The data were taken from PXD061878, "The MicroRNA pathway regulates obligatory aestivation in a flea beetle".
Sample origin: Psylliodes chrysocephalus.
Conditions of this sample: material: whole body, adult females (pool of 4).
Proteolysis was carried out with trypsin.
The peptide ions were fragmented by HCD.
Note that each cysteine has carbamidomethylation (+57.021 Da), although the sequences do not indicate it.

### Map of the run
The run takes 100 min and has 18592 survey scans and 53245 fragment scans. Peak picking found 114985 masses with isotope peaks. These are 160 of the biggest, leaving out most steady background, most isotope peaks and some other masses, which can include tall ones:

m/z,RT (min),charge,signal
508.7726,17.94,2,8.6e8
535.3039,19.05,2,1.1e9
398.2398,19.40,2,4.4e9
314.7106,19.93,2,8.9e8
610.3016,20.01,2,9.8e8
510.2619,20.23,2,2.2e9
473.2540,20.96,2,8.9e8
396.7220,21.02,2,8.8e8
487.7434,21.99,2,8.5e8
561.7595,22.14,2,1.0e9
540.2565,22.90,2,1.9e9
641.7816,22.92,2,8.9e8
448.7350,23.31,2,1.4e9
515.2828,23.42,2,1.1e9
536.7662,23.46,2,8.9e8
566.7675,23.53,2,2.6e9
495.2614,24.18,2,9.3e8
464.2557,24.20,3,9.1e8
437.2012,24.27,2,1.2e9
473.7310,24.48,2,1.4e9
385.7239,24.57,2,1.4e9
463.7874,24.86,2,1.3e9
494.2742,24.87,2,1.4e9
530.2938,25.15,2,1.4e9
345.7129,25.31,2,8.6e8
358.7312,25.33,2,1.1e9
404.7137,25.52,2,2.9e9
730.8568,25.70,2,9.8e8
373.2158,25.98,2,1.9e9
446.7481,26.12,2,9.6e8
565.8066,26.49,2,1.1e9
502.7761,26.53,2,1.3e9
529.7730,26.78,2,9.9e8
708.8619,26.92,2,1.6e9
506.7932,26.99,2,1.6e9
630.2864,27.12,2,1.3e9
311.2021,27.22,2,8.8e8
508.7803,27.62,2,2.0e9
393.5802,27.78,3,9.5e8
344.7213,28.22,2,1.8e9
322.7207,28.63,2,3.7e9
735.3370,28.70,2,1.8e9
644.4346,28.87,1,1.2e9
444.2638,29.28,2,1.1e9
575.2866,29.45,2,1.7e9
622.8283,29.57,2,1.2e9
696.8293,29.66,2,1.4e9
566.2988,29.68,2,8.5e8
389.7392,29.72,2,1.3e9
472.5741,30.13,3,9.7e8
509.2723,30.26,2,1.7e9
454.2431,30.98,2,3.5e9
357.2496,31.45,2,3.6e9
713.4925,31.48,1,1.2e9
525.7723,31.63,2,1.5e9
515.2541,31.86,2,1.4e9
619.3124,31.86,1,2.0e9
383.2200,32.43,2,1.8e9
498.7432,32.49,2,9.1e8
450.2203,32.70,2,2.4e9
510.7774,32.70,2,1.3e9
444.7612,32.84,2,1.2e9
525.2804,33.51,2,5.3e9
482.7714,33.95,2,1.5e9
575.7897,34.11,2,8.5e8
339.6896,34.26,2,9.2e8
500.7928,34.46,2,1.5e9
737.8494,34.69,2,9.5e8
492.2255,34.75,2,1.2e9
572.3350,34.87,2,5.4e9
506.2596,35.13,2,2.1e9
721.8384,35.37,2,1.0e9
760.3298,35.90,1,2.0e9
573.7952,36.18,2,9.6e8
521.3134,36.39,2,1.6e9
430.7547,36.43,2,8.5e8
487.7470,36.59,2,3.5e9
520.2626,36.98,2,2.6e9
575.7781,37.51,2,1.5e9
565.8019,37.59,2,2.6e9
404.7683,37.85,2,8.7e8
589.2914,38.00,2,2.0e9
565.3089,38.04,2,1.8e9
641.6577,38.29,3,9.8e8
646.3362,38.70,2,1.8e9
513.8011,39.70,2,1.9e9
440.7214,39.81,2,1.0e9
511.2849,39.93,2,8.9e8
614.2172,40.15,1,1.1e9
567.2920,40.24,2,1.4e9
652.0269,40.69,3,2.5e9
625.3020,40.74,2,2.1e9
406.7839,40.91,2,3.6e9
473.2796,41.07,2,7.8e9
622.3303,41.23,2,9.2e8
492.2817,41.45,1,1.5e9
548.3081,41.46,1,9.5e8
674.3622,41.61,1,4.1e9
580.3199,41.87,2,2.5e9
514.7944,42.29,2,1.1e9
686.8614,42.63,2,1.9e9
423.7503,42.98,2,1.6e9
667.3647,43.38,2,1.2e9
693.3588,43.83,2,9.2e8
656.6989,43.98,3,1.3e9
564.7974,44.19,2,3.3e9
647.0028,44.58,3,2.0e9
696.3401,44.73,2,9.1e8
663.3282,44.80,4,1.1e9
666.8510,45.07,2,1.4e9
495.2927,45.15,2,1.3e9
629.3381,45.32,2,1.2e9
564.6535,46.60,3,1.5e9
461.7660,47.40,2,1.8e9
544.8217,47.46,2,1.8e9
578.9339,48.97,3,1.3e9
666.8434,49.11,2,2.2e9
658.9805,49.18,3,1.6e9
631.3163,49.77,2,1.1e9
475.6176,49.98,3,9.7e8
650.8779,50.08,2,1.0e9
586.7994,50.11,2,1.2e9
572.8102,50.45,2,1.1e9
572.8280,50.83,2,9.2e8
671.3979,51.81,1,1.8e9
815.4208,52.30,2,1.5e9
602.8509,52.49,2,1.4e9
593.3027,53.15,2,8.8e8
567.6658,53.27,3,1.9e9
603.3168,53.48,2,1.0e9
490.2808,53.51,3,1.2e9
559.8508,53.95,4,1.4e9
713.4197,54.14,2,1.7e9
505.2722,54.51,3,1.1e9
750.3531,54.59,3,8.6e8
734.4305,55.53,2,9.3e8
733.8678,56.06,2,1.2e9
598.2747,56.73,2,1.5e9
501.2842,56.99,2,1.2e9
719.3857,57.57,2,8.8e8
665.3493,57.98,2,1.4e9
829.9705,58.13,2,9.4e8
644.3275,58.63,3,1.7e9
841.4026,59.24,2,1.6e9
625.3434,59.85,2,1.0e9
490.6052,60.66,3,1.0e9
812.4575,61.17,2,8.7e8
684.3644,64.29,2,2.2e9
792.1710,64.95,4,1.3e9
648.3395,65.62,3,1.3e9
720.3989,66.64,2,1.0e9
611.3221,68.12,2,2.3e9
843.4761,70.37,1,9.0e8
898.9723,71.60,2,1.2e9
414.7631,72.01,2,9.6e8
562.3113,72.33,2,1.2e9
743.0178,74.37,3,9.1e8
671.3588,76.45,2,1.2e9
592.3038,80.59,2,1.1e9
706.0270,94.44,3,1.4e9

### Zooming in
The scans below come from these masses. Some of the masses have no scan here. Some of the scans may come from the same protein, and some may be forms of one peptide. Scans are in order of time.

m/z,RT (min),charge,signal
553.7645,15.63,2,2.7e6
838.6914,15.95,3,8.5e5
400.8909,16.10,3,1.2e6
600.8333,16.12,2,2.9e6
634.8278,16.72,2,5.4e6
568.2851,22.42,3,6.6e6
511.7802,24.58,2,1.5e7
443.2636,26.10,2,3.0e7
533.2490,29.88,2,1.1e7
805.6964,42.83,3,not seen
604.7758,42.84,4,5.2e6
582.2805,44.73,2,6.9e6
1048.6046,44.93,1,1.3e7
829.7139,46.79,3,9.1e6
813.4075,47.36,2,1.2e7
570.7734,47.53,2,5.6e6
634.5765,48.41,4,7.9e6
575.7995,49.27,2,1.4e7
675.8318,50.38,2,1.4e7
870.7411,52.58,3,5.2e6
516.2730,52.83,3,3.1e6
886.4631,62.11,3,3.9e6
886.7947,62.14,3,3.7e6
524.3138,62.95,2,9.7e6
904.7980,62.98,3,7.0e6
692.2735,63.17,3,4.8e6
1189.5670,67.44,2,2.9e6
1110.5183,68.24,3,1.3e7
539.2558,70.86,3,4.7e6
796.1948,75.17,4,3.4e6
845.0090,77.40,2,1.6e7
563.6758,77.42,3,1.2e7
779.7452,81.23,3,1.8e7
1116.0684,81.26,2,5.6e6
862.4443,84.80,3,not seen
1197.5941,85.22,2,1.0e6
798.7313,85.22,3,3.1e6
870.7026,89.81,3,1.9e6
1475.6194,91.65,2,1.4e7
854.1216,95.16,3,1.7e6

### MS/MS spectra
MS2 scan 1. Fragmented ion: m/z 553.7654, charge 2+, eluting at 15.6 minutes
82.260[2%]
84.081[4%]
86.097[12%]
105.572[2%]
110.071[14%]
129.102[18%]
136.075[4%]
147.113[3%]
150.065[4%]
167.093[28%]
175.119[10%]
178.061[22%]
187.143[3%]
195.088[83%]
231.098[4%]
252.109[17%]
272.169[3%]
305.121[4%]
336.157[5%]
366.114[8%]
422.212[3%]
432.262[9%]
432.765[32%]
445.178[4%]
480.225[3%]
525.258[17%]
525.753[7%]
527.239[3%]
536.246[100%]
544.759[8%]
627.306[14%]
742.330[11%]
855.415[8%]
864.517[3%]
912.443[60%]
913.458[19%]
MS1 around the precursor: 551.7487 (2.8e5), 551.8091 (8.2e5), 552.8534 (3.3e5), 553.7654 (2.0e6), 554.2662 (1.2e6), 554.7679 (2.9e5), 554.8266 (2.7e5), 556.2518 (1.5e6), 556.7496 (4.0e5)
Possible identities:
1) GHGLDTSTYR, 0.98
Protein: Phenoloxidase-activating factor 2 (PSYICH_LOCUS8850, A0A9P0GAW6)
Assigned peaks: 175.119: y1, 627.306: y5, 742.330: y6, 855.415: y7, 912.443: y8, 525.258: y9^2, 195.088: b2, 252.109: b3, 480.225: b5, 167.093: a2, 544.759: parent-H2O^2, 86.097: imm. L/I, 110.071: imm. H, 136.075: imm. Y

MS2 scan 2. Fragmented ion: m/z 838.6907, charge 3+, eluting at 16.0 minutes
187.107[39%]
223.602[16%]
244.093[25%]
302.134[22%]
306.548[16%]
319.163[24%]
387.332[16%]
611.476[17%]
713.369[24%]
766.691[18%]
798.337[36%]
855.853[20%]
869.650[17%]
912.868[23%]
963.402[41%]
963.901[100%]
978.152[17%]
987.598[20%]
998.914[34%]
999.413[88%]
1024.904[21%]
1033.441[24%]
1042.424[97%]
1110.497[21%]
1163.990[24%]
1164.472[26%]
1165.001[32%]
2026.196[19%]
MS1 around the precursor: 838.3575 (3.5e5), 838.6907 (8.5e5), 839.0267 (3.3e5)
Possible identities:
1) SVDQSATNDGQYHADNSGNYNQK isolated at M+1, 0.90
Protein: Uncharacterized protein (PSYICH_LOCUS6127, A0A9P0CV51)
Assigned peaks: 1110.497: y10, 798.337: y14^2, 855.853: y15^2, 912.868: y16^2, 963.402: y17^2, 998.914: y18^2, 1042.424: y19^2, 1163.990: y21^2, 187.107: b2, 302.134: b3, 1033.441: y19-H2O^2, 244.093: int. DQ, 963.901: y17^2 isotope, 999.413: y18^2 isotope

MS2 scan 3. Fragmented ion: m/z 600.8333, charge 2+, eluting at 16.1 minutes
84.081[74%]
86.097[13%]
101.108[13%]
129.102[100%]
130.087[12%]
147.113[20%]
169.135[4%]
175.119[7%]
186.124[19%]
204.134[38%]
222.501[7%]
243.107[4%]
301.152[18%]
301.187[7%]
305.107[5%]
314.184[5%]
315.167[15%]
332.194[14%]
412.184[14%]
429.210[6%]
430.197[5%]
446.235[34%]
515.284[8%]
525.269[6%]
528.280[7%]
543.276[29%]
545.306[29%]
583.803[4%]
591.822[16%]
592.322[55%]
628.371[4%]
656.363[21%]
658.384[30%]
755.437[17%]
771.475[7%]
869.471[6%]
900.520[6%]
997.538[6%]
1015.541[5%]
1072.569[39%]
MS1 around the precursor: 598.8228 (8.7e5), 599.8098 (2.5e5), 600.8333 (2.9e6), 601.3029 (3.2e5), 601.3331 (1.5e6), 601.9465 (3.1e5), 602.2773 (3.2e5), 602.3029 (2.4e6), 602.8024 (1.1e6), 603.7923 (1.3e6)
Possible identities:
1) KGDEIIVNQGK, 0.99
Protein: Ig-like domain-containing protein (PSYICH_LOCUS13804, A0A9P0GKQ7)
Assigned peaks: 147.113: y1, 204.134: y2, 332.194: y3, 446.235: y4, 545.306: y5, 658.384: y6, 771.475: y7, 900.520: y8, 1015.541: y9, 1072.569: y10, 186.124: b2, 301.152: b3, 430.197: b4, 543.276: b5, 656.363: b6, 755.437: b7, 869.471: b8, 997.538: b9, 129.102: y1-H2O, 130.087: y1-NH3, 314.184: y3-H2O, 315.167: y3-NH3, 429.210: y4-NH3, 528.280: y5-NH3, 412.184: b4-H2O, 525.269: b5-H2O, 101.108: a1, 515.284: a5, 628.371: a6, 591.822: parent-H2O^2, 592.322: parent-NH3^2, 243.107: int. NQ, 84.081: imm. K-NH3, 86.097: imm. L/I

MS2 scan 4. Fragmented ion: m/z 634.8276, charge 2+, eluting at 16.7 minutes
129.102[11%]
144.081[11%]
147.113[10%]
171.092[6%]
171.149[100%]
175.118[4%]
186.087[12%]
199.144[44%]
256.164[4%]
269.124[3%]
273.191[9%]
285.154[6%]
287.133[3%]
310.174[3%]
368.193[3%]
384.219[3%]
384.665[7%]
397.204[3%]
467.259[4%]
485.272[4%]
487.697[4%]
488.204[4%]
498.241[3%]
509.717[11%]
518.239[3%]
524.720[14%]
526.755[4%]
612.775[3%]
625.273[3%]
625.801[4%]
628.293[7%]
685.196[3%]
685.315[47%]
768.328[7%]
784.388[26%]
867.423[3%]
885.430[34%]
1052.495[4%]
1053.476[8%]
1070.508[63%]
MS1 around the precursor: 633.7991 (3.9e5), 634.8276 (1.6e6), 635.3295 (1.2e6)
Possible identities:
1) VVGQTVGGSSSYK, 0.99
Protein: Uncharacterized protein (PSYICH_LOCUS6127, A0A9P0CV51)
Assigned peaks: 147.113: y1, 310.174: y2, 397.204: y3, 628.293: y6, 685.315: y7, 784.388: y8, 885.430: y9, 1070.508: y11, 199.144: b2, 256.164: b3, 384.219: b4, 485.272: b5, 129.102: y1-H2O, 867.423: y9-H2O, 498.241: y10-H2O^2, 1052.495: y11-H2O, 1053.476: y11-NH3, 526.755: y11-H2O^2, 467.259: b5-H2O, 171.149: a2, 186.087: int. GQ, 269.124: int. GQT-H2O, 285.154: int. VGQ, 287.133: int. GQT

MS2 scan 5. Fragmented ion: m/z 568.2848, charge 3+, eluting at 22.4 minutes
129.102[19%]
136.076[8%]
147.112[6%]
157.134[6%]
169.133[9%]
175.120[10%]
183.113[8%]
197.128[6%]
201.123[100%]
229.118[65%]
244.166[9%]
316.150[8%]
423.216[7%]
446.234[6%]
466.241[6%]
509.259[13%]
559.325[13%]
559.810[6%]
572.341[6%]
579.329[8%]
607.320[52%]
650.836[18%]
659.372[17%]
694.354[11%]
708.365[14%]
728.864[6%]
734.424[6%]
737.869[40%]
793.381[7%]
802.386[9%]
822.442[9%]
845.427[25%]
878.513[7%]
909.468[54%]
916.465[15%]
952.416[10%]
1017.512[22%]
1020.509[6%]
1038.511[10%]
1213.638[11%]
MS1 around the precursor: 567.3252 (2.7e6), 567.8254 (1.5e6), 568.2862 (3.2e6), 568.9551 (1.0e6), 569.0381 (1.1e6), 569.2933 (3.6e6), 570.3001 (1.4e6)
Possible identities:
1) VESSSPVTAHEIQYR, 0.99
Protein: Ig-like domain-containing protein (PSYICH_LOCUS13804, A0A9P0GKQ7)
Assigned peaks: 175.120: y1, 466.241: y3, 579.329: y4, 708.365: y5, 845.427: y6, 423.216: y6^2, 916.465: y7, 1017.512: y8, 509.259: y8^2, 1213.638: y10, 607.320: y10^2, 650.836: y11^2, 694.354: y12^2, 737.869: y13^2, 802.386: y14^2, 229.118: b2, 316.150: b3, 728.864: y13-H2O^2, 793.381: y14-H2O^2, 201.123: a2, 169.133: int. PV-CO, 197.128: int. PV, 136.076: imm. Y

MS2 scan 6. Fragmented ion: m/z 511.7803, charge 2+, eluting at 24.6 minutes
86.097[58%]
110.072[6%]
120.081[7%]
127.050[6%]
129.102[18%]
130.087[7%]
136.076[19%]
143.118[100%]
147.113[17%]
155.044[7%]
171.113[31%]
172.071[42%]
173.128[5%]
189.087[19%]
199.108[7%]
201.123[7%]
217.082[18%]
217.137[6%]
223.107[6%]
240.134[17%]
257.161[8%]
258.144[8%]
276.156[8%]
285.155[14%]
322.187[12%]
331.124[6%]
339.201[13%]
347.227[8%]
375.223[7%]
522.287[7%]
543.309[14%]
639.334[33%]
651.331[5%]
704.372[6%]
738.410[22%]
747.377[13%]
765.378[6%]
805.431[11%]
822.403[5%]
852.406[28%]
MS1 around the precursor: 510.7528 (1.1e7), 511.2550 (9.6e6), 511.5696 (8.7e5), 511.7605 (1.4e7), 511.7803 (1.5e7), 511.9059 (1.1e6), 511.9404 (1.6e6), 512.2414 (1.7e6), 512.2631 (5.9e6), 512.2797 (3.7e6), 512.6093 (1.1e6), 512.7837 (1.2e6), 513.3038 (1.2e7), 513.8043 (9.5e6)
Possible identities:
1) GNIVYETVK, 0.99
Protein: Amine oxidase domain-containing protein (PSYICH_LOCUS12504, A0A9P0D8A2)
Assigned peaks: 147.113: y1, 347.227: y3, 639.334: y5, 738.410: y6, 172.071: b2, 285.155: b3, 129.102: y1-H2O, 130.087: y1-NH3, 155.044: b2-NH3, 257.161: a3, 86.097: imm. L/I, 136.076: imm. Y
Likely interfering peptide: GISNEFVEK, 2+, precursor 511.76. Ions: 171.113: b2, 258.144: b3, 276.156: y2, 375.223: y3, 651.331: y5, 765.378: y6, 852.406: y7

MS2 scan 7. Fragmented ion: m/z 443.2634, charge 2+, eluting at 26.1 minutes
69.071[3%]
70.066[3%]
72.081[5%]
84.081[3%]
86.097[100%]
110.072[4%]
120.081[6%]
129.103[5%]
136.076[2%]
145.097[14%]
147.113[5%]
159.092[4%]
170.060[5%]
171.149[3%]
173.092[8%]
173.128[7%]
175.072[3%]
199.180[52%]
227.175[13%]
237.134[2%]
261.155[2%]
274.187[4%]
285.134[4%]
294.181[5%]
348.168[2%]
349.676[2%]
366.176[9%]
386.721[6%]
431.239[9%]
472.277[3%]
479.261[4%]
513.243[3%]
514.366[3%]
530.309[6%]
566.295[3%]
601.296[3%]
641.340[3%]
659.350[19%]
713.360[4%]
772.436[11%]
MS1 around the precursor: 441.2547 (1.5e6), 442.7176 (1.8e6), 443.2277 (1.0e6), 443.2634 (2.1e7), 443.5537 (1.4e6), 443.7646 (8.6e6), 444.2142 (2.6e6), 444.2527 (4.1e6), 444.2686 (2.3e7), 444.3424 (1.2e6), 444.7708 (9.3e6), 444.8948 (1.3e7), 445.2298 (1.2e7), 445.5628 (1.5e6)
Possible identities:
1) LLEVAQGR, 0.50
2) another sequence or form, 0.50
Protein: Uncharacterized protein (PSYICH_LOCUS4377, A0A9P0CNE9), if the peptide is right
Assigned peaks: 431.239: y4, 530.309: y5, 659.350: y6, 772.436: y7, 386.721: y7^2, 227.175: b2, 641.340: y6-H2O, 199.180: a2, 72.081: imm. V, 86.097: imm. L/I

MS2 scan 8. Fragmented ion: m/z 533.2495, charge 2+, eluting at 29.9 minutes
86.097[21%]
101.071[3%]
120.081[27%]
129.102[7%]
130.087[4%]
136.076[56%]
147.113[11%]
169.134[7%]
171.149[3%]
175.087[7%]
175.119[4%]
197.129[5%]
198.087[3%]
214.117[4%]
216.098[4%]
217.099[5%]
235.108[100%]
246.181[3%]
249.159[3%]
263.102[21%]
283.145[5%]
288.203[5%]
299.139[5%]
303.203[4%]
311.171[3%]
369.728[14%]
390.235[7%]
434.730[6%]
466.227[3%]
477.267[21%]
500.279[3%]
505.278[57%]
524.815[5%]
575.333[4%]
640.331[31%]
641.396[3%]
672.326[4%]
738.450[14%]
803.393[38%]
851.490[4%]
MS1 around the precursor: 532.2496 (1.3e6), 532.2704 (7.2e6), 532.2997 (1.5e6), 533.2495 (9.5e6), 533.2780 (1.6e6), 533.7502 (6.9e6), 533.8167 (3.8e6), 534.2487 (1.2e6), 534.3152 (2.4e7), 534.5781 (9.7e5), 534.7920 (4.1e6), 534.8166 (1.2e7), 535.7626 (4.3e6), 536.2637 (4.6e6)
Possible identities:
1) DFYYSSGVK, 0.99
Protein: Amine oxidase domain-containing protein (PSYICH_LOCUS12504, A0A9P0D8A2)
Assigned peaks: 147.113: y1, 246.181: y2, 303.203: y3, 390.235: y4, 477.267: y5, 640.331: y6, 803.393: y7, 263.102: b2, 129.102: y1-H2O, 130.087: y1-NH3, 235.108: a2, 120.081: imm. F, 136.076: imm. Y

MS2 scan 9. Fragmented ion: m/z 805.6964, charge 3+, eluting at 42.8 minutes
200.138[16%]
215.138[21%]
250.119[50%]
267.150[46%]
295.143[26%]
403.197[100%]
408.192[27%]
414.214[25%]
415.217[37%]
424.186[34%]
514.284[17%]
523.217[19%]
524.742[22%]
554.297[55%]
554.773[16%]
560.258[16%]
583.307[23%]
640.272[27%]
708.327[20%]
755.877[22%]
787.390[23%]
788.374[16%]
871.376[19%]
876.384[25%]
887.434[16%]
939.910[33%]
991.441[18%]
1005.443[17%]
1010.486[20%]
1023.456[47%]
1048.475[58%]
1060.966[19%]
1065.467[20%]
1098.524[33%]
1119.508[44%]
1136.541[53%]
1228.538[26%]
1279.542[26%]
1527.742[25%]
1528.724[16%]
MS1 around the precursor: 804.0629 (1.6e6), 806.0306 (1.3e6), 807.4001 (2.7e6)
Possible identities:
1) FFELHDSFICAGGEPGKDTCK, 0.99
Protein: Phenoloxidase-activating factor 2 (PSYICH_LOCUS8850, A0A9P0GAW6)
Assigned peaks: 408.192: y3, 523.217: y4, 708.327: y6, 403.197: y7^2, 991.441: y9, 1048.475: y10, 524.742: y10^2, 1119.508: y11, 560.258: y11^2, 1279.542: y12, 640.272: y12^2, 871.376: y16^2, 939.910: y17^2, 1060.966: y19^2, 295.143: b2, 424.186: b3, 876.384: b7, 1023.456: b8, 1136.541: b9, 1005.443: b8-H2O, 267.150: a2

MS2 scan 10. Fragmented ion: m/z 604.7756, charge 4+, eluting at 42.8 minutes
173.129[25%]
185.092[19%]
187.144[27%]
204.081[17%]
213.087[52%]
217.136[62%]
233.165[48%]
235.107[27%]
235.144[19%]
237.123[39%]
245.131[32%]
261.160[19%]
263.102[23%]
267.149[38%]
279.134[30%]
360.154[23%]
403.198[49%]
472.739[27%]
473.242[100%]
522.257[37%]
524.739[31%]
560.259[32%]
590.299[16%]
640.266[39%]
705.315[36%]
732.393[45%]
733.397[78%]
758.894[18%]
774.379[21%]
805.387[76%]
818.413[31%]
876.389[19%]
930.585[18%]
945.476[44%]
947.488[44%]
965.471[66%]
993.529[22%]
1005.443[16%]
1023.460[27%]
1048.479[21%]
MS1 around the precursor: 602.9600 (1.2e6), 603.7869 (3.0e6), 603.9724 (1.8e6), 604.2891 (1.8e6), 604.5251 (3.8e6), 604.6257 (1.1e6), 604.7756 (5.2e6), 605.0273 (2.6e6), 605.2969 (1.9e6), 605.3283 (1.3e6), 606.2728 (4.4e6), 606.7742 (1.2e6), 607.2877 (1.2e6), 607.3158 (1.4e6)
Possible identities:
1) FFELHDSFICAGGEPGKDTCK isolated at M+1, 0.90
Protein: Phenoloxidase-activating factor 2 (PSYICH_LOCUS8850, A0A9P0GAW6)
Assigned peaks: 805.387: y7, 403.198: y7^2, 1048.479: y10, 524.739: y10^2, 560.259: y11^2, 876.389: b7, 1023.460: b8, 1005.443: b8-H2O, 267.149: a2

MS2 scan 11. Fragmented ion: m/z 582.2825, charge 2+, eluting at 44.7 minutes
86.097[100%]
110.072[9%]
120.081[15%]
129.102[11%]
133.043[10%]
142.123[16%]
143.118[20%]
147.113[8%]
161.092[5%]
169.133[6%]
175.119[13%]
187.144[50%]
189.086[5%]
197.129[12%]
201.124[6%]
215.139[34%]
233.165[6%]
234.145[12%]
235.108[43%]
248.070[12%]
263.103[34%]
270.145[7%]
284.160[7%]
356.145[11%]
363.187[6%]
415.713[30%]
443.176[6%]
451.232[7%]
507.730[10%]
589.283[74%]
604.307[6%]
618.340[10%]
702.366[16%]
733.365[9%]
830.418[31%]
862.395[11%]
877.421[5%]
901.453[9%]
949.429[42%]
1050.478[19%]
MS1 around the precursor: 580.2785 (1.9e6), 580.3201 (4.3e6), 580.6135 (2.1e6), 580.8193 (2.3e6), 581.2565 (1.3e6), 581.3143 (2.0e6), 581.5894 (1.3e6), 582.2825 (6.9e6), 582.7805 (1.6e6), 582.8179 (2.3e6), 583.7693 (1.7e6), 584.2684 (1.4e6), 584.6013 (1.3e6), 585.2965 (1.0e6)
Possible identities:
1) DFAPDQMALR, 0.70
2) another sequence or form, 0.30
Protein: histidine--tRNA ligase (PSYICH_LOCUS8868, A0A9P0CZA0), if the peptide is right
Assigned peaks: 175.119: y1, 618.340: y5, 733.365: y6, 830.418: y7, 415.713: y7^2, 901.453: y8, 451.232: y8^2, 263.103: b2, 235.108: a2, 86.097: imm. L/I, 120.081: imm. F

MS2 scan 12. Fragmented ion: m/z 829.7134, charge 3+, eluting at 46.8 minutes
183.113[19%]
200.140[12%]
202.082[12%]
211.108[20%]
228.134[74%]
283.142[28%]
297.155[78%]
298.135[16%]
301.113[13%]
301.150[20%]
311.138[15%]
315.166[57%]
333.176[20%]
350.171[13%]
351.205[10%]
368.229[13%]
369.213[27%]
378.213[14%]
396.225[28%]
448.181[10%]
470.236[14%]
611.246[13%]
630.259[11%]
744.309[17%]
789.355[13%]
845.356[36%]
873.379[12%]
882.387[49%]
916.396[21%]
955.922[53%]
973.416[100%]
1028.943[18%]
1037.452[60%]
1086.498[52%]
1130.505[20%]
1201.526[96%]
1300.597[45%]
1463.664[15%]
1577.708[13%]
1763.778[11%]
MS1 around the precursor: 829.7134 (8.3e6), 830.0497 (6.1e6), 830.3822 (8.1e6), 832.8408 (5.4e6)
Possible identities:
1) INSVYFGENYVDLGATNCHGEK, 0.99
Protein: Amine oxidase domain-containing protein (PSYICH_LOCUS12504, A0A9P0D8A2)
Assigned peaks: 333.176: y3, 470.236: y4, 744.309: y6, 845.356: y7, 916.396: y8, 973.416: y9, 1086.498: y10, 1201.526: y11, 1300.597: y12, 1463.664: y13, 1577.708: y14, 789.355: y14^2, 1763.778: y16, 882.387: y16^2, 955.922: y17^2, 1037.452: y18^2, 1130.505: y20^2, 228.134: b2, 315.166: b3, 873.379: y16-H2O^2, 1028.943: y18-NH3^2, 211.108: b2-NH3, 297.155: b3-H2O, 396.225: b4-H2O, 200.140: a2, 202.082: int. NS, 283.142: int. YF-CO, 301.113: int. GEN, 301.150: int. NSV, 311.138: int. YF, 350.171: int. SVY, 448.181: int. FGEN

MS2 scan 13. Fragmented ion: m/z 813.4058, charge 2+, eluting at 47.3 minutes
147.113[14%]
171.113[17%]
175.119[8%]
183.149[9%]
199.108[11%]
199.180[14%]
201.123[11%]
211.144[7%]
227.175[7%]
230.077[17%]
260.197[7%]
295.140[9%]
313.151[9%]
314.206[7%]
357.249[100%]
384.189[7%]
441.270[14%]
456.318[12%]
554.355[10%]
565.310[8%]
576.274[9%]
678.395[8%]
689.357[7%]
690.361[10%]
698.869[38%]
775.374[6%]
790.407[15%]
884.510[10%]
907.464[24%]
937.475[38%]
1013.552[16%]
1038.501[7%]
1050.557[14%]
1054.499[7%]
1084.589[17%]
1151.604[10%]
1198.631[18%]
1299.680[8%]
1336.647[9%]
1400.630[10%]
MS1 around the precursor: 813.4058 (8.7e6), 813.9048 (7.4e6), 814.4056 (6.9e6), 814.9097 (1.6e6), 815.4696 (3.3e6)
Possible identities:
1) DNPTNAEEDLAVPIK, 0.99
Protein: Amine oxidase domain-containing protein (PSYICH_LOCUS12504, A0A9P0D8A2)
Assigned peaks: 147.113: y1, 260.197: y2, 357.249: y3, 456.318: y4, 884.510: y8, 1013.552: y9, 1084.589: y10, 1198.631: y11, 1299.680: y12, 698.869: y13^2, 230.077: b2, 690.361: y13-NH3^2, 171.113: int. AV, 183.149: int. PI-CO, 199.108: int. PT, 211.144: int. PI, 295.140: int. NPT-H2O, 313.151: int. NPT, 384.189: int. PTNA
Likely interfering peptide: IISMQM[Oxidation]GGDLGAVYR, 2+, precursor 813.90. Ions: 175.119: y1, 227.175: b2, 314.206: b3, 565.310: y5, 678.395: y6, 907.464: y9, 1054.499: y10, 1400.630: y13

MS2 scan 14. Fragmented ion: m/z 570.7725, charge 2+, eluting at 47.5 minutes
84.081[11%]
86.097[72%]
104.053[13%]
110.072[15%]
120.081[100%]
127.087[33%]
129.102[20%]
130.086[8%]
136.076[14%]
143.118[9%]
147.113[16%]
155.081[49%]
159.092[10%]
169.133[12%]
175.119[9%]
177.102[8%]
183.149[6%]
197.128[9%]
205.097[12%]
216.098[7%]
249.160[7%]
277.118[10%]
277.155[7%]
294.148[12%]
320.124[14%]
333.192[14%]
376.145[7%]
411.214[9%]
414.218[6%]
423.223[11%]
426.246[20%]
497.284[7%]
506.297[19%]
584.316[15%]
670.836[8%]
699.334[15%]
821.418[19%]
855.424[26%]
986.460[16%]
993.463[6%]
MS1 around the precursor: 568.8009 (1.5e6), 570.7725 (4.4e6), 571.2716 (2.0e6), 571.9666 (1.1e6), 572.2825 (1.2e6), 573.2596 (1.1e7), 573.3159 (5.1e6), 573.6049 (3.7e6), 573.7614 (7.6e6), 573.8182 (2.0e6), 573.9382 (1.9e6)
Possible identities:
1) FGDPDYIWK, 0.99
Protein: Large ribosomal subunit protein bL32m (PSYICH_LOCUS13617, A0A9P0GJC9)
Assigned peaks: 147.113: y1, 333.192: y2, 821.418: y6, 411.214: y6^2, 993.463: y8, 205.097: b2, 320.124: b3, 129.102: y1-H2O, 130.086: y1-NH3, 177.102: a2, 249.160: int. YI-CO, 277.155: int. YI, 84.081: imm. K-NH3, 86.097: imm. L/I, 120.081: imm. F, 136.076: imm. Y, 159.092: imm. W

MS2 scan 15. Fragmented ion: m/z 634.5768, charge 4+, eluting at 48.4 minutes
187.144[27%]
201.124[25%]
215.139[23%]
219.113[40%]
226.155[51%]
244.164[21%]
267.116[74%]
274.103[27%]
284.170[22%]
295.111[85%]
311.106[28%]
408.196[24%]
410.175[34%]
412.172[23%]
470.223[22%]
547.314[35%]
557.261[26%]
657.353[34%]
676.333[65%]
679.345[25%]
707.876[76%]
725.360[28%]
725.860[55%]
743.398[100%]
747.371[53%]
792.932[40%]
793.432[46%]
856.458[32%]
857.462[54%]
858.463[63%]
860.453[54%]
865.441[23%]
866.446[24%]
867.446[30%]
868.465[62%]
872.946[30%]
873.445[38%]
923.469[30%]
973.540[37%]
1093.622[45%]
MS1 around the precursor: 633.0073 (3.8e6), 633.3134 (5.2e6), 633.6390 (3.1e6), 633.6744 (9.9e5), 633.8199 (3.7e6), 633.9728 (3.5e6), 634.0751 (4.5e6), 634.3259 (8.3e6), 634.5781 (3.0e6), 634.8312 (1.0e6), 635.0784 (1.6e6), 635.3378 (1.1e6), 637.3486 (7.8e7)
Possible identities:
1) SGETLSLTCVATGYPKPTISWHK isolated at M+2, 0.90
Protein: Ig-like domain-containing protein (PSYICH_LOCUS13804, A0A9P0GKQ7)
Assigned peaks: 284.170: y2, 868.465: y7, 1093.622: y9, 547.314: y9^2, 657.353: y11^2, 707.876: y12^2, 743.398: y13^2, 792.932: y14^2, 872.946: y15^2, 923.469: y16^2, 274.103: b3, 470.223: b5-H2O, 557.261: b6-H2O, 793.432: y14^2 isotope, 873.445: y15^2 isotope

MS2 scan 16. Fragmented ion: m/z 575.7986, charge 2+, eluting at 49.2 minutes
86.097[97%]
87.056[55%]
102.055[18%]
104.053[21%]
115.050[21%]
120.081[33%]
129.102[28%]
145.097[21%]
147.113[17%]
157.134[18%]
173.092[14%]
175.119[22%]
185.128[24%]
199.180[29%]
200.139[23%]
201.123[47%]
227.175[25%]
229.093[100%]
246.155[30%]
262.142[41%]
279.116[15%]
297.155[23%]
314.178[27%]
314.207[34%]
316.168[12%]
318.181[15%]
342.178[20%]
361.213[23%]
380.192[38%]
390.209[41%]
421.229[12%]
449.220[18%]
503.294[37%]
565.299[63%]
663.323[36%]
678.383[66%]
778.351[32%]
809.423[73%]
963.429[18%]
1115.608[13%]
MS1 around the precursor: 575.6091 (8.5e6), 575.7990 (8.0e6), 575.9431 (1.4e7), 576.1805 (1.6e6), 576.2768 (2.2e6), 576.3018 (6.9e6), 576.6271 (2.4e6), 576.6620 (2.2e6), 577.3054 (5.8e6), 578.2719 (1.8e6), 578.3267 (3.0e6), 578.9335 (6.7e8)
Possible identities: not identified

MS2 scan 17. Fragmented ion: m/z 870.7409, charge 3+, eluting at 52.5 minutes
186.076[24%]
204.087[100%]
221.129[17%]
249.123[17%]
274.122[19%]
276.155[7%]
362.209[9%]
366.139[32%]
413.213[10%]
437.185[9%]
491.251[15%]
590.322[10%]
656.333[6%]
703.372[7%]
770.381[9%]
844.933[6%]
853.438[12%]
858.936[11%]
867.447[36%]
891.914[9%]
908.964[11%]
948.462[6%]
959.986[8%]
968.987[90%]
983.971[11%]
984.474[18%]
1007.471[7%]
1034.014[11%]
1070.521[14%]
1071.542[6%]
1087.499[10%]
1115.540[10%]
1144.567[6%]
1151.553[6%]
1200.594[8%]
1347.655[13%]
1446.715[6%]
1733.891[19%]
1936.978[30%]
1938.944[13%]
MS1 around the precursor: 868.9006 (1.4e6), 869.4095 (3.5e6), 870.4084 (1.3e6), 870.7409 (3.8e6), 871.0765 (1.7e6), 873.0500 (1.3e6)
Possible identities:
1) TFLEVFLNNSGVHEK carrying about 876 Da of N-glycan of unsettled composition, 0.90
Protein: Amine oxidase domain-containing protein (PSYICH_LOCUS12504, A0A9P0D8A2)
Assigned peaks: 276.155: y2, 413.213: y3, 656.333: y6, 770.381: y7, 1144.567: y10, 249.123: b2, 362.209: b3, 491.251: b4, 590.322: b5, 221.129: a2, 186.076: HexNAc-H2O oxonium, 204.087: HexNAc oxonium, 366.139: HexHexNAc oxonium, 867.447: Y0^2, 968.987: Y1^2, 1070.521: Y2^2, 1151.553: Y3^2, 1733.891: Y0, 1936.978: Y1

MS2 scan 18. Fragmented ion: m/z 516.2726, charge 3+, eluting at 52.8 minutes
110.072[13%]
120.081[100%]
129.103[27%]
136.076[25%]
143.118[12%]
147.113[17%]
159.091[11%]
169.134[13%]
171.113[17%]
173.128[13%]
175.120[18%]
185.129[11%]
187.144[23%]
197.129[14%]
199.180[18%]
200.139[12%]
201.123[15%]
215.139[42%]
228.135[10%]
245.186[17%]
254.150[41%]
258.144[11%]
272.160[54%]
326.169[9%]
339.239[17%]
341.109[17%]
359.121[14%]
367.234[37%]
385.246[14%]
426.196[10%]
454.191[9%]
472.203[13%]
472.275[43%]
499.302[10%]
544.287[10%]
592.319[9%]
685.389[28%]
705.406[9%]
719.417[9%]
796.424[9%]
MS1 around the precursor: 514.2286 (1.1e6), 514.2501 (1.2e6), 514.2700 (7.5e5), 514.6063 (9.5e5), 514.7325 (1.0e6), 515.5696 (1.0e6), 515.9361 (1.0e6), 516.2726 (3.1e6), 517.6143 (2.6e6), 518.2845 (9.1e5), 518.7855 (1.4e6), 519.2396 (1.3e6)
Possible identities:
1) EDNLLFQGGVPVEK isolated at M+2, 0.90
Protein: Ig-like domain-containing protein (PSYICH_LOCUS13804, A0A9P0GKQ7)
Assigned peaks: 147.113: y1, 472.275: y4, 685.389: y7, 359.121: b3, 472.203: b4, 129.103: y1-H2O, 258.144: y2-H2O, 796.424: y8-NH3, 341.109: b3-H2O, 454.191: b4-H2O, 254.150: int. GVP, 326.169: int. PVE, 120.081: imm. F

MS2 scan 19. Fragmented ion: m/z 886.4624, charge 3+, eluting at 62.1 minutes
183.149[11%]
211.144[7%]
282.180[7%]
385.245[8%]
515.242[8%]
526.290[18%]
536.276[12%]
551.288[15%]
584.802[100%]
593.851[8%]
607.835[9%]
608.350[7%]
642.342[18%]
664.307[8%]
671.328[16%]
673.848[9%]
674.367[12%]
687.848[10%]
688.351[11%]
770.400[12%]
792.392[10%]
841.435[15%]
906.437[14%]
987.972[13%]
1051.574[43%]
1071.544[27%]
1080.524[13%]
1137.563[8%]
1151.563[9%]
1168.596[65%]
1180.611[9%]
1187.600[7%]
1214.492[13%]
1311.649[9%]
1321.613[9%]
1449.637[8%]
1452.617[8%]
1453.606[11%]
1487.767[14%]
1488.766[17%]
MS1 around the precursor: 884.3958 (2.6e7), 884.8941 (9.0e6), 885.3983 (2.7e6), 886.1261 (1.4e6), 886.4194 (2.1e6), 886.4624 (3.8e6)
Possible identities:
1) TPLDAAPHIANICLPPQGDVIETGR isolated at M+2, 0.90
Protein: Phenoloxidase-activating factor 2 (PSYICH_LOCUS8850, A0A9P0GAW6)
Assigned peaks: 1071.544: y10, 536.276: y10^2, 1168.596: y11, 584.802: y11^2, 551.288: b11^2, 607.835: b12^2, 687.848: b13^2, 1487.767: b14, 841.435: b16^2, 1151.563: y11-NH3, 183.149: int. PL-CO, 211.144: int. PL, 688.351: b13^2 isotope, 1488.766: b14 isotope

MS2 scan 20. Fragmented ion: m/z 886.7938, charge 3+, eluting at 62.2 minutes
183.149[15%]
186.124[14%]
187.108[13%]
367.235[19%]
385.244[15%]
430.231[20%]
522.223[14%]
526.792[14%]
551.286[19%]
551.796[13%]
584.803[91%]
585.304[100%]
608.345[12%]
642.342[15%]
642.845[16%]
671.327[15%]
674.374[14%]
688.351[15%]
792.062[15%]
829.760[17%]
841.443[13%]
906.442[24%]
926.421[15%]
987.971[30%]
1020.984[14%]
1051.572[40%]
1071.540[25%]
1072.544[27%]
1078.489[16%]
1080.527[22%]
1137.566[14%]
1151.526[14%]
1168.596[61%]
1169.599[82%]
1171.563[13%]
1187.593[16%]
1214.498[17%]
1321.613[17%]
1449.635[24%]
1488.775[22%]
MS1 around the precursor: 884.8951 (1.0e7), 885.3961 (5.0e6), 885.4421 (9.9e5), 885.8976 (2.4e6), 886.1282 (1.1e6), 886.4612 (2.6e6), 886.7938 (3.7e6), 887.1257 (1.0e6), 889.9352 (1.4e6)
Possible identities:
1) TPLDAAPHIANICLPPQGDVIETGR isolated at M+3, 0.60
2) another sequence or form, 0.40
Protein: Phenoloxidase-activating factor 2 (PSYICH_LOCUS8850, A0A9P0GAW6), if the peptide is right
Assigned peaks: 674.374: y6, 1071.540: y10, 1168.596: y11, 584.803: y11^2, 551.286: b11^2, 841.443: b16^2, 585.304: y11^2 isotope, 1072.544: y10 isotope, 1169.599: y11 isotope

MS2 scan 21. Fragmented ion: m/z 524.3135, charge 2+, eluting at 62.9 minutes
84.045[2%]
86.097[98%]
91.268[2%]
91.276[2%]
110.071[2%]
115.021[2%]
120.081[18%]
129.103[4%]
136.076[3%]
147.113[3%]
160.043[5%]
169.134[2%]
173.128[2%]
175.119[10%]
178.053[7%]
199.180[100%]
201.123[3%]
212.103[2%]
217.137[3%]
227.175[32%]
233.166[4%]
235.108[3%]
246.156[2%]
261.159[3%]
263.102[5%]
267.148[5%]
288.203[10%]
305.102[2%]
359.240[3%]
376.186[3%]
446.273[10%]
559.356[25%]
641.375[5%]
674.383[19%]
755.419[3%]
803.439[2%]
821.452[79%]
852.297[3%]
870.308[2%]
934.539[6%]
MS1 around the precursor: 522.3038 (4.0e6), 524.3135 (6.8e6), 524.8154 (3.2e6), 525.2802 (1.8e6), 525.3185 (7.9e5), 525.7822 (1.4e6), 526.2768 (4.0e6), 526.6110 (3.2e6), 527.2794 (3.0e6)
Possible identities:
1) IIFDLSLAR, 0.99
Protein: histidine--tRNA ligase (PSYICH_LOCUS8868, A0A9P0CZA0)
Assigned peaks: 175.119: y1, 246.156: y2, 359.240: y3, 446.273: y4, 559.356: y5, 674.383: y6, 821.452: y7, 934.539: y8, 227.175: b2, 803.439: y7-H2O, 199.180: a2, 173.128: int. LS-CO, 201.123: int. LS, 233.166: int. IF-CO, 235.108: int. FD-CO, 261.159: int. IF, 263.102: int. FD, 376.186: int. IFD, 86.097: imm. L/I, 120.081: imm. F

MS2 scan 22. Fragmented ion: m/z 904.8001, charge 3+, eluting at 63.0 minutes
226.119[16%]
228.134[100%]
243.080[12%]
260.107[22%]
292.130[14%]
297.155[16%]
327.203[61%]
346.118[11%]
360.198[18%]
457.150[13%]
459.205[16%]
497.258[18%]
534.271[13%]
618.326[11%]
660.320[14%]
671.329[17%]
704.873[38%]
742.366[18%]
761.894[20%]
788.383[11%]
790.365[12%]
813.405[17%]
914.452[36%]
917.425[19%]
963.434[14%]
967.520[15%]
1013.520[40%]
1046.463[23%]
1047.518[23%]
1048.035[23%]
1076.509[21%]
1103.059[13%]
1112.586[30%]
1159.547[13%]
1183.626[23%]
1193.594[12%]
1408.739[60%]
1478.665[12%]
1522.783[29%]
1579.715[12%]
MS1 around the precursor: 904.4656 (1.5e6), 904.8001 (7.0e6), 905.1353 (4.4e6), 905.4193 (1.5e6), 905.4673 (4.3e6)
Possible identities:
1) LNVYQCGGALINPQAVVTAAHCVAGK isolated at M+1, 0.99
Protein: Phenoloxidase-activating factor 2 (PSYICH_LOCUS8850, A0A9P0GAW6)
Assigned peaks: 534.271: y5, 671.329: y6, 742.366: y7, 813.405: y8, 914.452: y9, 1013.520: y10, 1112.586: y11, 1183.626: y12, 1408.739: y14, 704.873: y14^2, 1522.783: y15, 761.894: y15^2, 967.520: y20^2, 228.134: b2, 327.203: b3, 618.326: b5, 963.434: b9, 1103.059: y22-NH3^2, 226.119: int. PQ, 260.107: int. CV, 292.130: int. YQ, 297.155: int. PQA, 346.118: int. QCG

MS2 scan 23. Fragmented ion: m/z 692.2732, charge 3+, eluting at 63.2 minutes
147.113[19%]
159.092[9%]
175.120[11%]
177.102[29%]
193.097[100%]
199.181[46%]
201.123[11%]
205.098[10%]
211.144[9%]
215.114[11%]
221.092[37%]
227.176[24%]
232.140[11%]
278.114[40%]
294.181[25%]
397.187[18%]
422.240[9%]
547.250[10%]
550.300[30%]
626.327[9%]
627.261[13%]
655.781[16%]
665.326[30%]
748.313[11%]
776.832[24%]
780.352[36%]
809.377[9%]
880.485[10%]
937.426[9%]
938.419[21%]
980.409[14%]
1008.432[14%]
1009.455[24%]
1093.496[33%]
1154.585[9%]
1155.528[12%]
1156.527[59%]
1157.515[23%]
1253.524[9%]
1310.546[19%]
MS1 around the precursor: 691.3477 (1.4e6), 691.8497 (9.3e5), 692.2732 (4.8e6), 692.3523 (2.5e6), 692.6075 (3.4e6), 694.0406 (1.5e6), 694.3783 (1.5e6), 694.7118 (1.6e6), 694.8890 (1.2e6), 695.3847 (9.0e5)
Possible identities: no confident match

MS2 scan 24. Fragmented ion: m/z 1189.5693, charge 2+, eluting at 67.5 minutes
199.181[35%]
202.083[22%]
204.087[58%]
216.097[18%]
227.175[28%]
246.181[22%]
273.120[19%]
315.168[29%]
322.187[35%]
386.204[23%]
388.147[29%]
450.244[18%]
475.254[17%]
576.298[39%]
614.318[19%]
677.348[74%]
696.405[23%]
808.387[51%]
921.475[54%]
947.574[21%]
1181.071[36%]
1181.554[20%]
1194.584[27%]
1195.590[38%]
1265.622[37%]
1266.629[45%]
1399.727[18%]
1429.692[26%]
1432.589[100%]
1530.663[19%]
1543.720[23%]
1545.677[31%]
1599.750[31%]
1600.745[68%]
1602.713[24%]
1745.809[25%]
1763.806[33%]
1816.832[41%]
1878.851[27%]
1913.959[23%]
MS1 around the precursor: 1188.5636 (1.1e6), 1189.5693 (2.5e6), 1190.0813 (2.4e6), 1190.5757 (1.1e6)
Possible identities:
1) ILSNADYGN[Deamidated]YACILMTTNDVK isolated at M+1, 0.55
2) ILSNADYGNYACILMTTNDVK isolated at M+2, 0.35
Protein: Ig-like domain-containing protein (PSYICH_LOCUS13804, A0A9P0GKQ7)
Assigned peaks, assuming the first: 246.181: y2, 475.254: y4, 576.298: y5, 677.348: y6, 808.387: y7, 921.475: y8, 1194.584: y10, 1265.622: y11, 1543.720: y13, 1600.745: y14, 1763.806: y15, 1878.851: y16, 227.175: b2, 614.318: b6, 1745.809: y15-H2O, 199.181: a2, 202.083: int. SN, 216.097: int. TN, 273.120: int. SNA, 315.168: int. LSN, 386.204: int. LSNA, 388.147: int. SNAD, 1195.590: y10 isotope, 1266.629: y11 isotope

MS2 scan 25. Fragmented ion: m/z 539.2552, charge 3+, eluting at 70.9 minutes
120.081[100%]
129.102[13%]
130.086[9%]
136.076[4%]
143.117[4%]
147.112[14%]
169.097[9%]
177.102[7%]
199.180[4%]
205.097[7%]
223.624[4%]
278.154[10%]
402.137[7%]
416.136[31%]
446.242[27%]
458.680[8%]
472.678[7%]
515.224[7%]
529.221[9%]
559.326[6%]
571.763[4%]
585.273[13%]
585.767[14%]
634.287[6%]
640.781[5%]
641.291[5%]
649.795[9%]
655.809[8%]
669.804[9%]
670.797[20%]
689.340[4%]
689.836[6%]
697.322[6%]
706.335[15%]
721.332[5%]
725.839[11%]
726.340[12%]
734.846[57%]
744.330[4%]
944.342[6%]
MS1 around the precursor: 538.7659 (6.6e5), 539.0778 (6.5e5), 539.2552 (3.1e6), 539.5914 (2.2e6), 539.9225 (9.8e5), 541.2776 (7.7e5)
Possible identities: no reliable match

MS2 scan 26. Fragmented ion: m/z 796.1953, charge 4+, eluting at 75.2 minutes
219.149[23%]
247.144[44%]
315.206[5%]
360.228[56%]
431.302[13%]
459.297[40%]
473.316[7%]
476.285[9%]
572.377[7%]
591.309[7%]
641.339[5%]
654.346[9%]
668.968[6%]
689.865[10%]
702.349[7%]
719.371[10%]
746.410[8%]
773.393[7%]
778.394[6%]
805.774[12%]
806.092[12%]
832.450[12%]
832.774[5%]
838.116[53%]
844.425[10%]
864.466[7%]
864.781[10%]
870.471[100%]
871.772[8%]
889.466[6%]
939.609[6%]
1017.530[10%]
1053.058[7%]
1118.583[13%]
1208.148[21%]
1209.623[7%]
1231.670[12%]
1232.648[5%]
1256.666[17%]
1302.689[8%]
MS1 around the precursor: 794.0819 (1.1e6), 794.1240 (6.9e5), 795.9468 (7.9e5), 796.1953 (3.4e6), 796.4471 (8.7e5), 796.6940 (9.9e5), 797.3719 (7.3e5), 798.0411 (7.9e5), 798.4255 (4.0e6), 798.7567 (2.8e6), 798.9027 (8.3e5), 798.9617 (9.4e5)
Possible identities: none found

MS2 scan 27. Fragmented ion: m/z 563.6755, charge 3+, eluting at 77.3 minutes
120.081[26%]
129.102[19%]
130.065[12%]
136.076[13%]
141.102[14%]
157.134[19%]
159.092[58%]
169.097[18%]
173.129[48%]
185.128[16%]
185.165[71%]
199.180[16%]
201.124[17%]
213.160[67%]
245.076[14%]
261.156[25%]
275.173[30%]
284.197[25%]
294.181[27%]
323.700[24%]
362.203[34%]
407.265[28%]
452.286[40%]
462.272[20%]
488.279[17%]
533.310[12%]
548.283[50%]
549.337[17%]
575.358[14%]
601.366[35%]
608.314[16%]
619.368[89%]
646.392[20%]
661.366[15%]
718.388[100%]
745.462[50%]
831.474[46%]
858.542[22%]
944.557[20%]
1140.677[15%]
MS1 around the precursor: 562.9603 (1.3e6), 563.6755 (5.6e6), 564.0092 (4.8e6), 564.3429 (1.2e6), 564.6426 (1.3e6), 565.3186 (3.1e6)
Possible identities:
1) IVAPAPPVILGIWTNK, 0.99
Protein: Ig-like domain-containing protein (PSYICH_LOCUS13804, A0A9P0GKQ7)
Assigned peaks: 261.156: y2, 362.203: y3, 548.283: y4, 661.366: y5, 718.388: y6, 831.474: y7, 944.557: y8, 1140.677: y10, 619.368: y11^2, 213.160: b2, 284.197: b3, 452.286: b5, 549.337: b6, 646.392: b7, 745.462: b8, 858.542: b9, 129.102: y1-H2O, 185.165: a2, 141.102: int. AP-CO, 169.097: int. AP, 294.181: int. PPV, 407.265: int. PPVI, 462.272: int. PAPPV, 575.358: int. PAPPVI, 159.092: imm. W

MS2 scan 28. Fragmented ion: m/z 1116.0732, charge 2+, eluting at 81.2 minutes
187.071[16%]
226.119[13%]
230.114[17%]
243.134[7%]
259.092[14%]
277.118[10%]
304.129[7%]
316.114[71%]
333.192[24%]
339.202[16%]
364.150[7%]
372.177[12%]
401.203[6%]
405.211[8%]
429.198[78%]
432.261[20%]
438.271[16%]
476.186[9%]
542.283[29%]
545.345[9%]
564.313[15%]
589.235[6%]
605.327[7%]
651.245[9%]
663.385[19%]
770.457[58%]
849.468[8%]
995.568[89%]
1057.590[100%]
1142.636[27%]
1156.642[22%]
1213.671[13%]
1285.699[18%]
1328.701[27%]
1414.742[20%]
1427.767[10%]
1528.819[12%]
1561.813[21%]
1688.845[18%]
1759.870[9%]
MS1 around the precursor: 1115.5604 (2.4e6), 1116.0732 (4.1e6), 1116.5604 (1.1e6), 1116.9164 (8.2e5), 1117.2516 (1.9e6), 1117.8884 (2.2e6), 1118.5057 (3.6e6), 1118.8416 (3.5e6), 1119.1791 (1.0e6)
Possible identities:
1) DAELICTVDAFPQPQIVWK isolated at M+1, 0.90
Protein: Ig-like domain-containing protein (PSYICH_LOCUS13804, A0A9P0GKQ7)
Assigned peaks: 333.192: y2, 432.261: y3, 545.345: y4, 770.457: y6, 995.568: y8, 1142.636: y9, 1213.671: y10, 1328.701: y11, 1427.767: y12, 1528.819: y13, 1688.845: y14, 187.071: b2, 316.114: b3, 429.198: b4, 542.283: b5, 401.203: a4, 226.119: int. PQ, 243.134: int. EL, 339.202: int. PQI, 438.271: int. PQIV, 564.313: int. PQPQI, 663.385: int. PQPQIV

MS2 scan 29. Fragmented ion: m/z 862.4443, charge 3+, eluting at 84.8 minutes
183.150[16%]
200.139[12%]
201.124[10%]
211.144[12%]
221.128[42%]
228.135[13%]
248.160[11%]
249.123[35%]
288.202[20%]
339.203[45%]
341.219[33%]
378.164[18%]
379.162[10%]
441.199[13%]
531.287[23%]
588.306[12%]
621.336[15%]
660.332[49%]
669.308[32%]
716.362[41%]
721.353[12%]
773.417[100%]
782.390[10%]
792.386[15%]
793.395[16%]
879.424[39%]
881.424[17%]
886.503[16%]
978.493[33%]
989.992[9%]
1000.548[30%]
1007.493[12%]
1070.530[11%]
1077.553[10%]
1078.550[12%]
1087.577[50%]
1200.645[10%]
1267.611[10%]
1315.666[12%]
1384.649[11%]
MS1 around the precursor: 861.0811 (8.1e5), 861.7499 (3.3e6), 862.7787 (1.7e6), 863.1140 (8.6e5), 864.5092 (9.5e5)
Possible identities:
1) TFEPIQPVEDLDISNILENEIR isolated at M+1, 0.99
Protein: Nuclear pore protein (PSYICH_LOCUS10966, A0A9P0D7K7)
Assigned peaks: 288.202: y2, 531.287: y4, 660.332: y5, 773.417: y6, 886.503: y7, 1000.548: y8, 1087.577: y9, 1200.645: y10, 1315.666: y11, 249.123: b2, 378.164: b3, 588.306: b5, 716.362: b6, 1384.649: b12, 1070.530: y9-NH3, 989.992: y17-H2O^2, 221.128: a2, 183.150: int. PI-CO, 200.139: int. NI-CO, 201.124: int. IS, 211.144: int. PI, 228.135: int. NI, 339.203: int. PIQ, 341.219: int. NIL, 441.199: int. PVED, 669.308: int. PVEDLD

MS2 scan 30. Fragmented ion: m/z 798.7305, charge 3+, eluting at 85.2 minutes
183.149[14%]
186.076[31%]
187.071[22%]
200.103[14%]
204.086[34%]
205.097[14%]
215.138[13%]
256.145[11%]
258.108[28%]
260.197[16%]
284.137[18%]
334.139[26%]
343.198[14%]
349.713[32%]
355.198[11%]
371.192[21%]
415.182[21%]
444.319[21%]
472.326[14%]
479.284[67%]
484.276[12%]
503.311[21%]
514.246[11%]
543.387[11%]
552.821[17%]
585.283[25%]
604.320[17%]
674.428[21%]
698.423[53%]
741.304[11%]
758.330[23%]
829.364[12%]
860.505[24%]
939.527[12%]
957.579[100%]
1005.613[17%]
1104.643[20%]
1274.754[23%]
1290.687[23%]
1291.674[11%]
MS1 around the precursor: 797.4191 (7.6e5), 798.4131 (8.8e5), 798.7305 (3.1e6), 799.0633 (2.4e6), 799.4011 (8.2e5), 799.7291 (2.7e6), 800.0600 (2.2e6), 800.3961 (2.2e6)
Possible identities:
1) ITGANDGEAQFGEFPWMVAILK, 0.99
Protein: Phenoloxidase-activating factor 2 (PSYICH_LOCUS8850, A0A9P0GAW6)
Assigned peaks: 260.197: y2, 444.319: y4, 543.387: y5, 674.428: y6, 860.505: y7, 479.284: y8^2, 552.821: y9^2, 1290.687: y11, 215.138: b2, 343.198: b4, 758.330: b8, 829.364: b9, 741.304: b8-NH3, 258.108: int. GEA, 334.139: int. FGE, 415.182: int. PWM, 514.246: int. PWMV, 585.283: int. PWMVA

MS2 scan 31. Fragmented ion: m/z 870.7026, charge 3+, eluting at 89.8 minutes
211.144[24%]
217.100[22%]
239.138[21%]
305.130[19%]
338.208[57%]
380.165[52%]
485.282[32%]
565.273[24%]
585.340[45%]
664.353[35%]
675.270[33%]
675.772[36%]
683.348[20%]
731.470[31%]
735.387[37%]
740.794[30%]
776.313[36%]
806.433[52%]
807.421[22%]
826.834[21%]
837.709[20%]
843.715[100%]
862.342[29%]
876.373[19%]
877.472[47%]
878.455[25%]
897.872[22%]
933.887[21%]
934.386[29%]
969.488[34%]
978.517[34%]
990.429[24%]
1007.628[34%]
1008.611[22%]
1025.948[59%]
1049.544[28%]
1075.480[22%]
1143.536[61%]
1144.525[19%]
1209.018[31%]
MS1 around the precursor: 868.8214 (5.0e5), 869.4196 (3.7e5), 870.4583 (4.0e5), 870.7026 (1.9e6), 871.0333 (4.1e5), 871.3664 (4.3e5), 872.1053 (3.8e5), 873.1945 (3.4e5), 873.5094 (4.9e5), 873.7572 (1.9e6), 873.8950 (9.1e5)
Possible identities: no peptide assigned

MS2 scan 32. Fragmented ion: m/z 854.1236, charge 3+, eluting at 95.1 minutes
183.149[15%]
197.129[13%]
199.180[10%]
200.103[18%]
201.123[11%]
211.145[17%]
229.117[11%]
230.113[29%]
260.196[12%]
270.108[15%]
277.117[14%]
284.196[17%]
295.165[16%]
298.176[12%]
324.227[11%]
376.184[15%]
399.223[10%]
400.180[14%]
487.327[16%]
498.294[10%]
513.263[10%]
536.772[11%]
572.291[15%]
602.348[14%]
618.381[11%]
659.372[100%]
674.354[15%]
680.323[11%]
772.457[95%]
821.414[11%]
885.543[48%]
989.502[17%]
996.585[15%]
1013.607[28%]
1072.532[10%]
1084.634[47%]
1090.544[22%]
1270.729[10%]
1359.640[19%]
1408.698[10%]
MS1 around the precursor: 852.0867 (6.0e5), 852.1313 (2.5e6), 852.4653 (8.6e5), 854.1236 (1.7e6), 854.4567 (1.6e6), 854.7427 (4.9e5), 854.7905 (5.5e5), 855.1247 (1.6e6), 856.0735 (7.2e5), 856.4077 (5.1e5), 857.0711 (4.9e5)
Possible identities:
1) GLIDQFTDVTAESVAQLIGDNLLK, 0.99
Protein: Nuclear pore protein (PSYICH_LOCUS10966, A0A9P0D7K7)
Assigned peaks: 260.196: y2, 487.327: y4, 602.348: y5, 659.372: y6, 772.457: y7, 885.543: y8, 1013.607: y9, 1084.634: y10, 1270.729: y12, 284.196: b3, 399.223: b4, 674.354: b6, 989.502: b9, 1090.544: b10, 996.585: y9-NH3, 498.294: y9-H2O^2, 1072.532: b10-H2O, 1359.640: b13-H2O, 200.103: int. AQ, 201.123: int. VT, 229.117: int. ID, 400.180: int. IGDN

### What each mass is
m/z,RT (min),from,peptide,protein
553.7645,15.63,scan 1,GHGLDTSTYR,Phenoloxidase-activating factor 2 (A0A9P0GAW6)
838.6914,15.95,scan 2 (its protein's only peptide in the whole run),SVDQSATNDGQYHADNSGNYNQK isolated at M+1,Uncharacterized protein (A0A9P0CV51) (rests on one peptide)
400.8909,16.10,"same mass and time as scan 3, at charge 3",KGDEIIVNQGK,Ig-like domain-containing protein (A0A9P0GKQ7)
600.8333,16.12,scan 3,KGDEIIVNQGK,Ig-like domain-containing protein (A0A9P0GKQ7)
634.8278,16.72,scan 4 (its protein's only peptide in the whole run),VVGQTVGGSSSYK,Uncharacterized protein (A0A9P0CV51) (rests on one peptide)
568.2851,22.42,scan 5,VESSSPVTAHEIQYR,Ig-like domain-containing protein (A0A9P0GKQ7)
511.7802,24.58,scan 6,GNIVYETVK,Amine oxidase domain-containing protein (A0A9P0D8A2)
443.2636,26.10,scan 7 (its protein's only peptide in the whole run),LLEVAQGR (uncertain),"Uncharacterized protein (A0A9P0CNE9), if the peptide is right (rests on one peptide)"
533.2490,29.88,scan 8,DFYYSSGVK,Amine oxidase domain-containing protein (A0A9P0D8A2)
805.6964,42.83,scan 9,FFELHDSFICAGGEPGKDTCK,Phenoloxidase-activating factor 2 (A0A9P0GAW6)
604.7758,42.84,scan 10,FFELHDSFICAGGEPGKDTCK isolated at M+1,Phenoloxidase-activating factor 2 (A0A9P0GAW6)
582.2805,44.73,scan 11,DFAPDQMALR (uncertain),"histidine--tRNA ligase (A0A9P0CZA0), if the peptide is right"
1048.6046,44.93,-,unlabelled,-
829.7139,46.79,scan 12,INSVYFGENYVDLGATNCHGEK,Amine oxidase domain-containing protein (A0A9P0D8A2)
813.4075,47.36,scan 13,DNPTNAEEDLAVPIK,Amine oxidase domain-containing protein (A0A9P0D8A2)
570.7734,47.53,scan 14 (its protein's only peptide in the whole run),FGDPDYIWK,Large ribosomal subunit protein bL32m (A0A9P0GJC9) (rests on one peptide)
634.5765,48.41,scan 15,SGETLSLTCVATGYPKPTISWHK isolated at M+2,Ig-like domain-containing protein (A0A9P0GKQ7)
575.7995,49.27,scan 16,unlabelled,-
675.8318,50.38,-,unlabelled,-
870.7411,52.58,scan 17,TFLEVFLNNSGVHEK plus an N-glycan near 876 Da; its composition is open,Amine oxidase domain-containing protein (A0A9P0D8A2)
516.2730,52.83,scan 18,EDNLLFQGGVPVEK isolated at M+2,Ig-like domain-containing protein (A0A9P0GKQ7)
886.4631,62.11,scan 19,TPLDAAPHIANICLPPQGDVIETGR isolated at M+2,Phenoloxidase-activating factor 2 (A0A9P0GAW6)
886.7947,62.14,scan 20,TPLDAAPHIANICLPPQGDVIETGR isolated at M+3 (uncertain),"Phenoloxidase-activating factor 2 (A0A9P0GAW6), if the peptide is right"
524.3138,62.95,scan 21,IIFDLSLAR,histidine--tRNA ligase (A0A9P0CZA0)
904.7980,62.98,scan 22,LNVYQCGGALINPQAVVTAAHCVAGK isolated at M+1,Phenoloxidase-activating factor 2 (A0A9P0GAW6)
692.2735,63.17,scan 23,unlabelled,-
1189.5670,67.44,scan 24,ILSNADYGN[Deamidated]YACILMTTNDVK isolated at M+1 (uncertain),Ig-like domain-containing protein (A0A9P0GKQ7)
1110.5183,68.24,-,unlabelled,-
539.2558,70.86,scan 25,unlabelled,-
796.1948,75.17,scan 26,unlabelled,-
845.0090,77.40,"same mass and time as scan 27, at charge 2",IVAPAPPVILGIWTNK,Ig-like domain-containing protein (A0A9P0GKQ7)
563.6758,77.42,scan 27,IVAPAPPVILGIWTNK,Ig-like domain-containing protein (A0A9P0GKQ7)
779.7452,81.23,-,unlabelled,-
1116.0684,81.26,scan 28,DAELICTVDAFPQPQIVWK isolated at M+1,Ig-like domain-containing protein (A0A9P0GKQ7)
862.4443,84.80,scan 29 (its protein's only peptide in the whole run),TFEPIQPVEDLDISNILENEIR isolated at M+1,Nuclear pore protein (A0A9P0D7K7) (rests on one peptide)
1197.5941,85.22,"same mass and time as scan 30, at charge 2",ITGANDGEAQFGEFPWMVAILK,Phenoloxidase-activating factor 2 (A0A9P0GAW6)
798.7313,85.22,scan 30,ITGANDGEAQFGEFPWMVAILK,Phenoloxidase-activating factor 2 (A0A9P0GAW6)
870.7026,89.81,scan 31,unlabelled,-
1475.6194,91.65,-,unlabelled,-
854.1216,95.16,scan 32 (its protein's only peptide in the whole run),GLIDQFTDVTAESVAQLIGDNLLK,Nuclear pore protein (A0A9P0D7K7) (rests on one peptide)

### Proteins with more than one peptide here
- Scans 1, 9, 10, 19, 22 and 30: 5 peptides of Phenoloxidase-activating factor 2 (PSYICH_LOCUS8850, A0A9P0GAW6). These scans cover residues 148-169, 180-205, 257-281, 327-347 and 402-411 of its 412 residues. Scan 20 may belong here too.
- Scans 2 and 4: 2 peptides of Uncharacterized protein (PSYICH_LOCUS6127, A0A9P0CV51). These scans cover residues 836-871 of its 1744 residues.
- Scans 3, 5, 15, 18, 24, 27 and 28: 7 peptides of Ig-like domain-containing protein (PSYICH_LOCUS13804, A0A9P0GKQ7). These scans cover residues 108-121, 137-157, 166-181, 189-211, 276-305 and 378-392 of its 531 residues.
- Scans 6, 8, 12, 13 and 17: 5 peptides of Amine oxidase domain-containing protein (PSYICH_LOCUS12504, A0A9P0D8A2). These scans cover residues 62-92, 105-113, 215-229 and 435-449 of its 491 residues.
- Scans 29 and 32: 2 peptides of Nuclear pore protein (PSYICH_LOCUS10966, A0A9P0D7K7). These scans cover residues 81-102 and 588-611 of its 812 residues.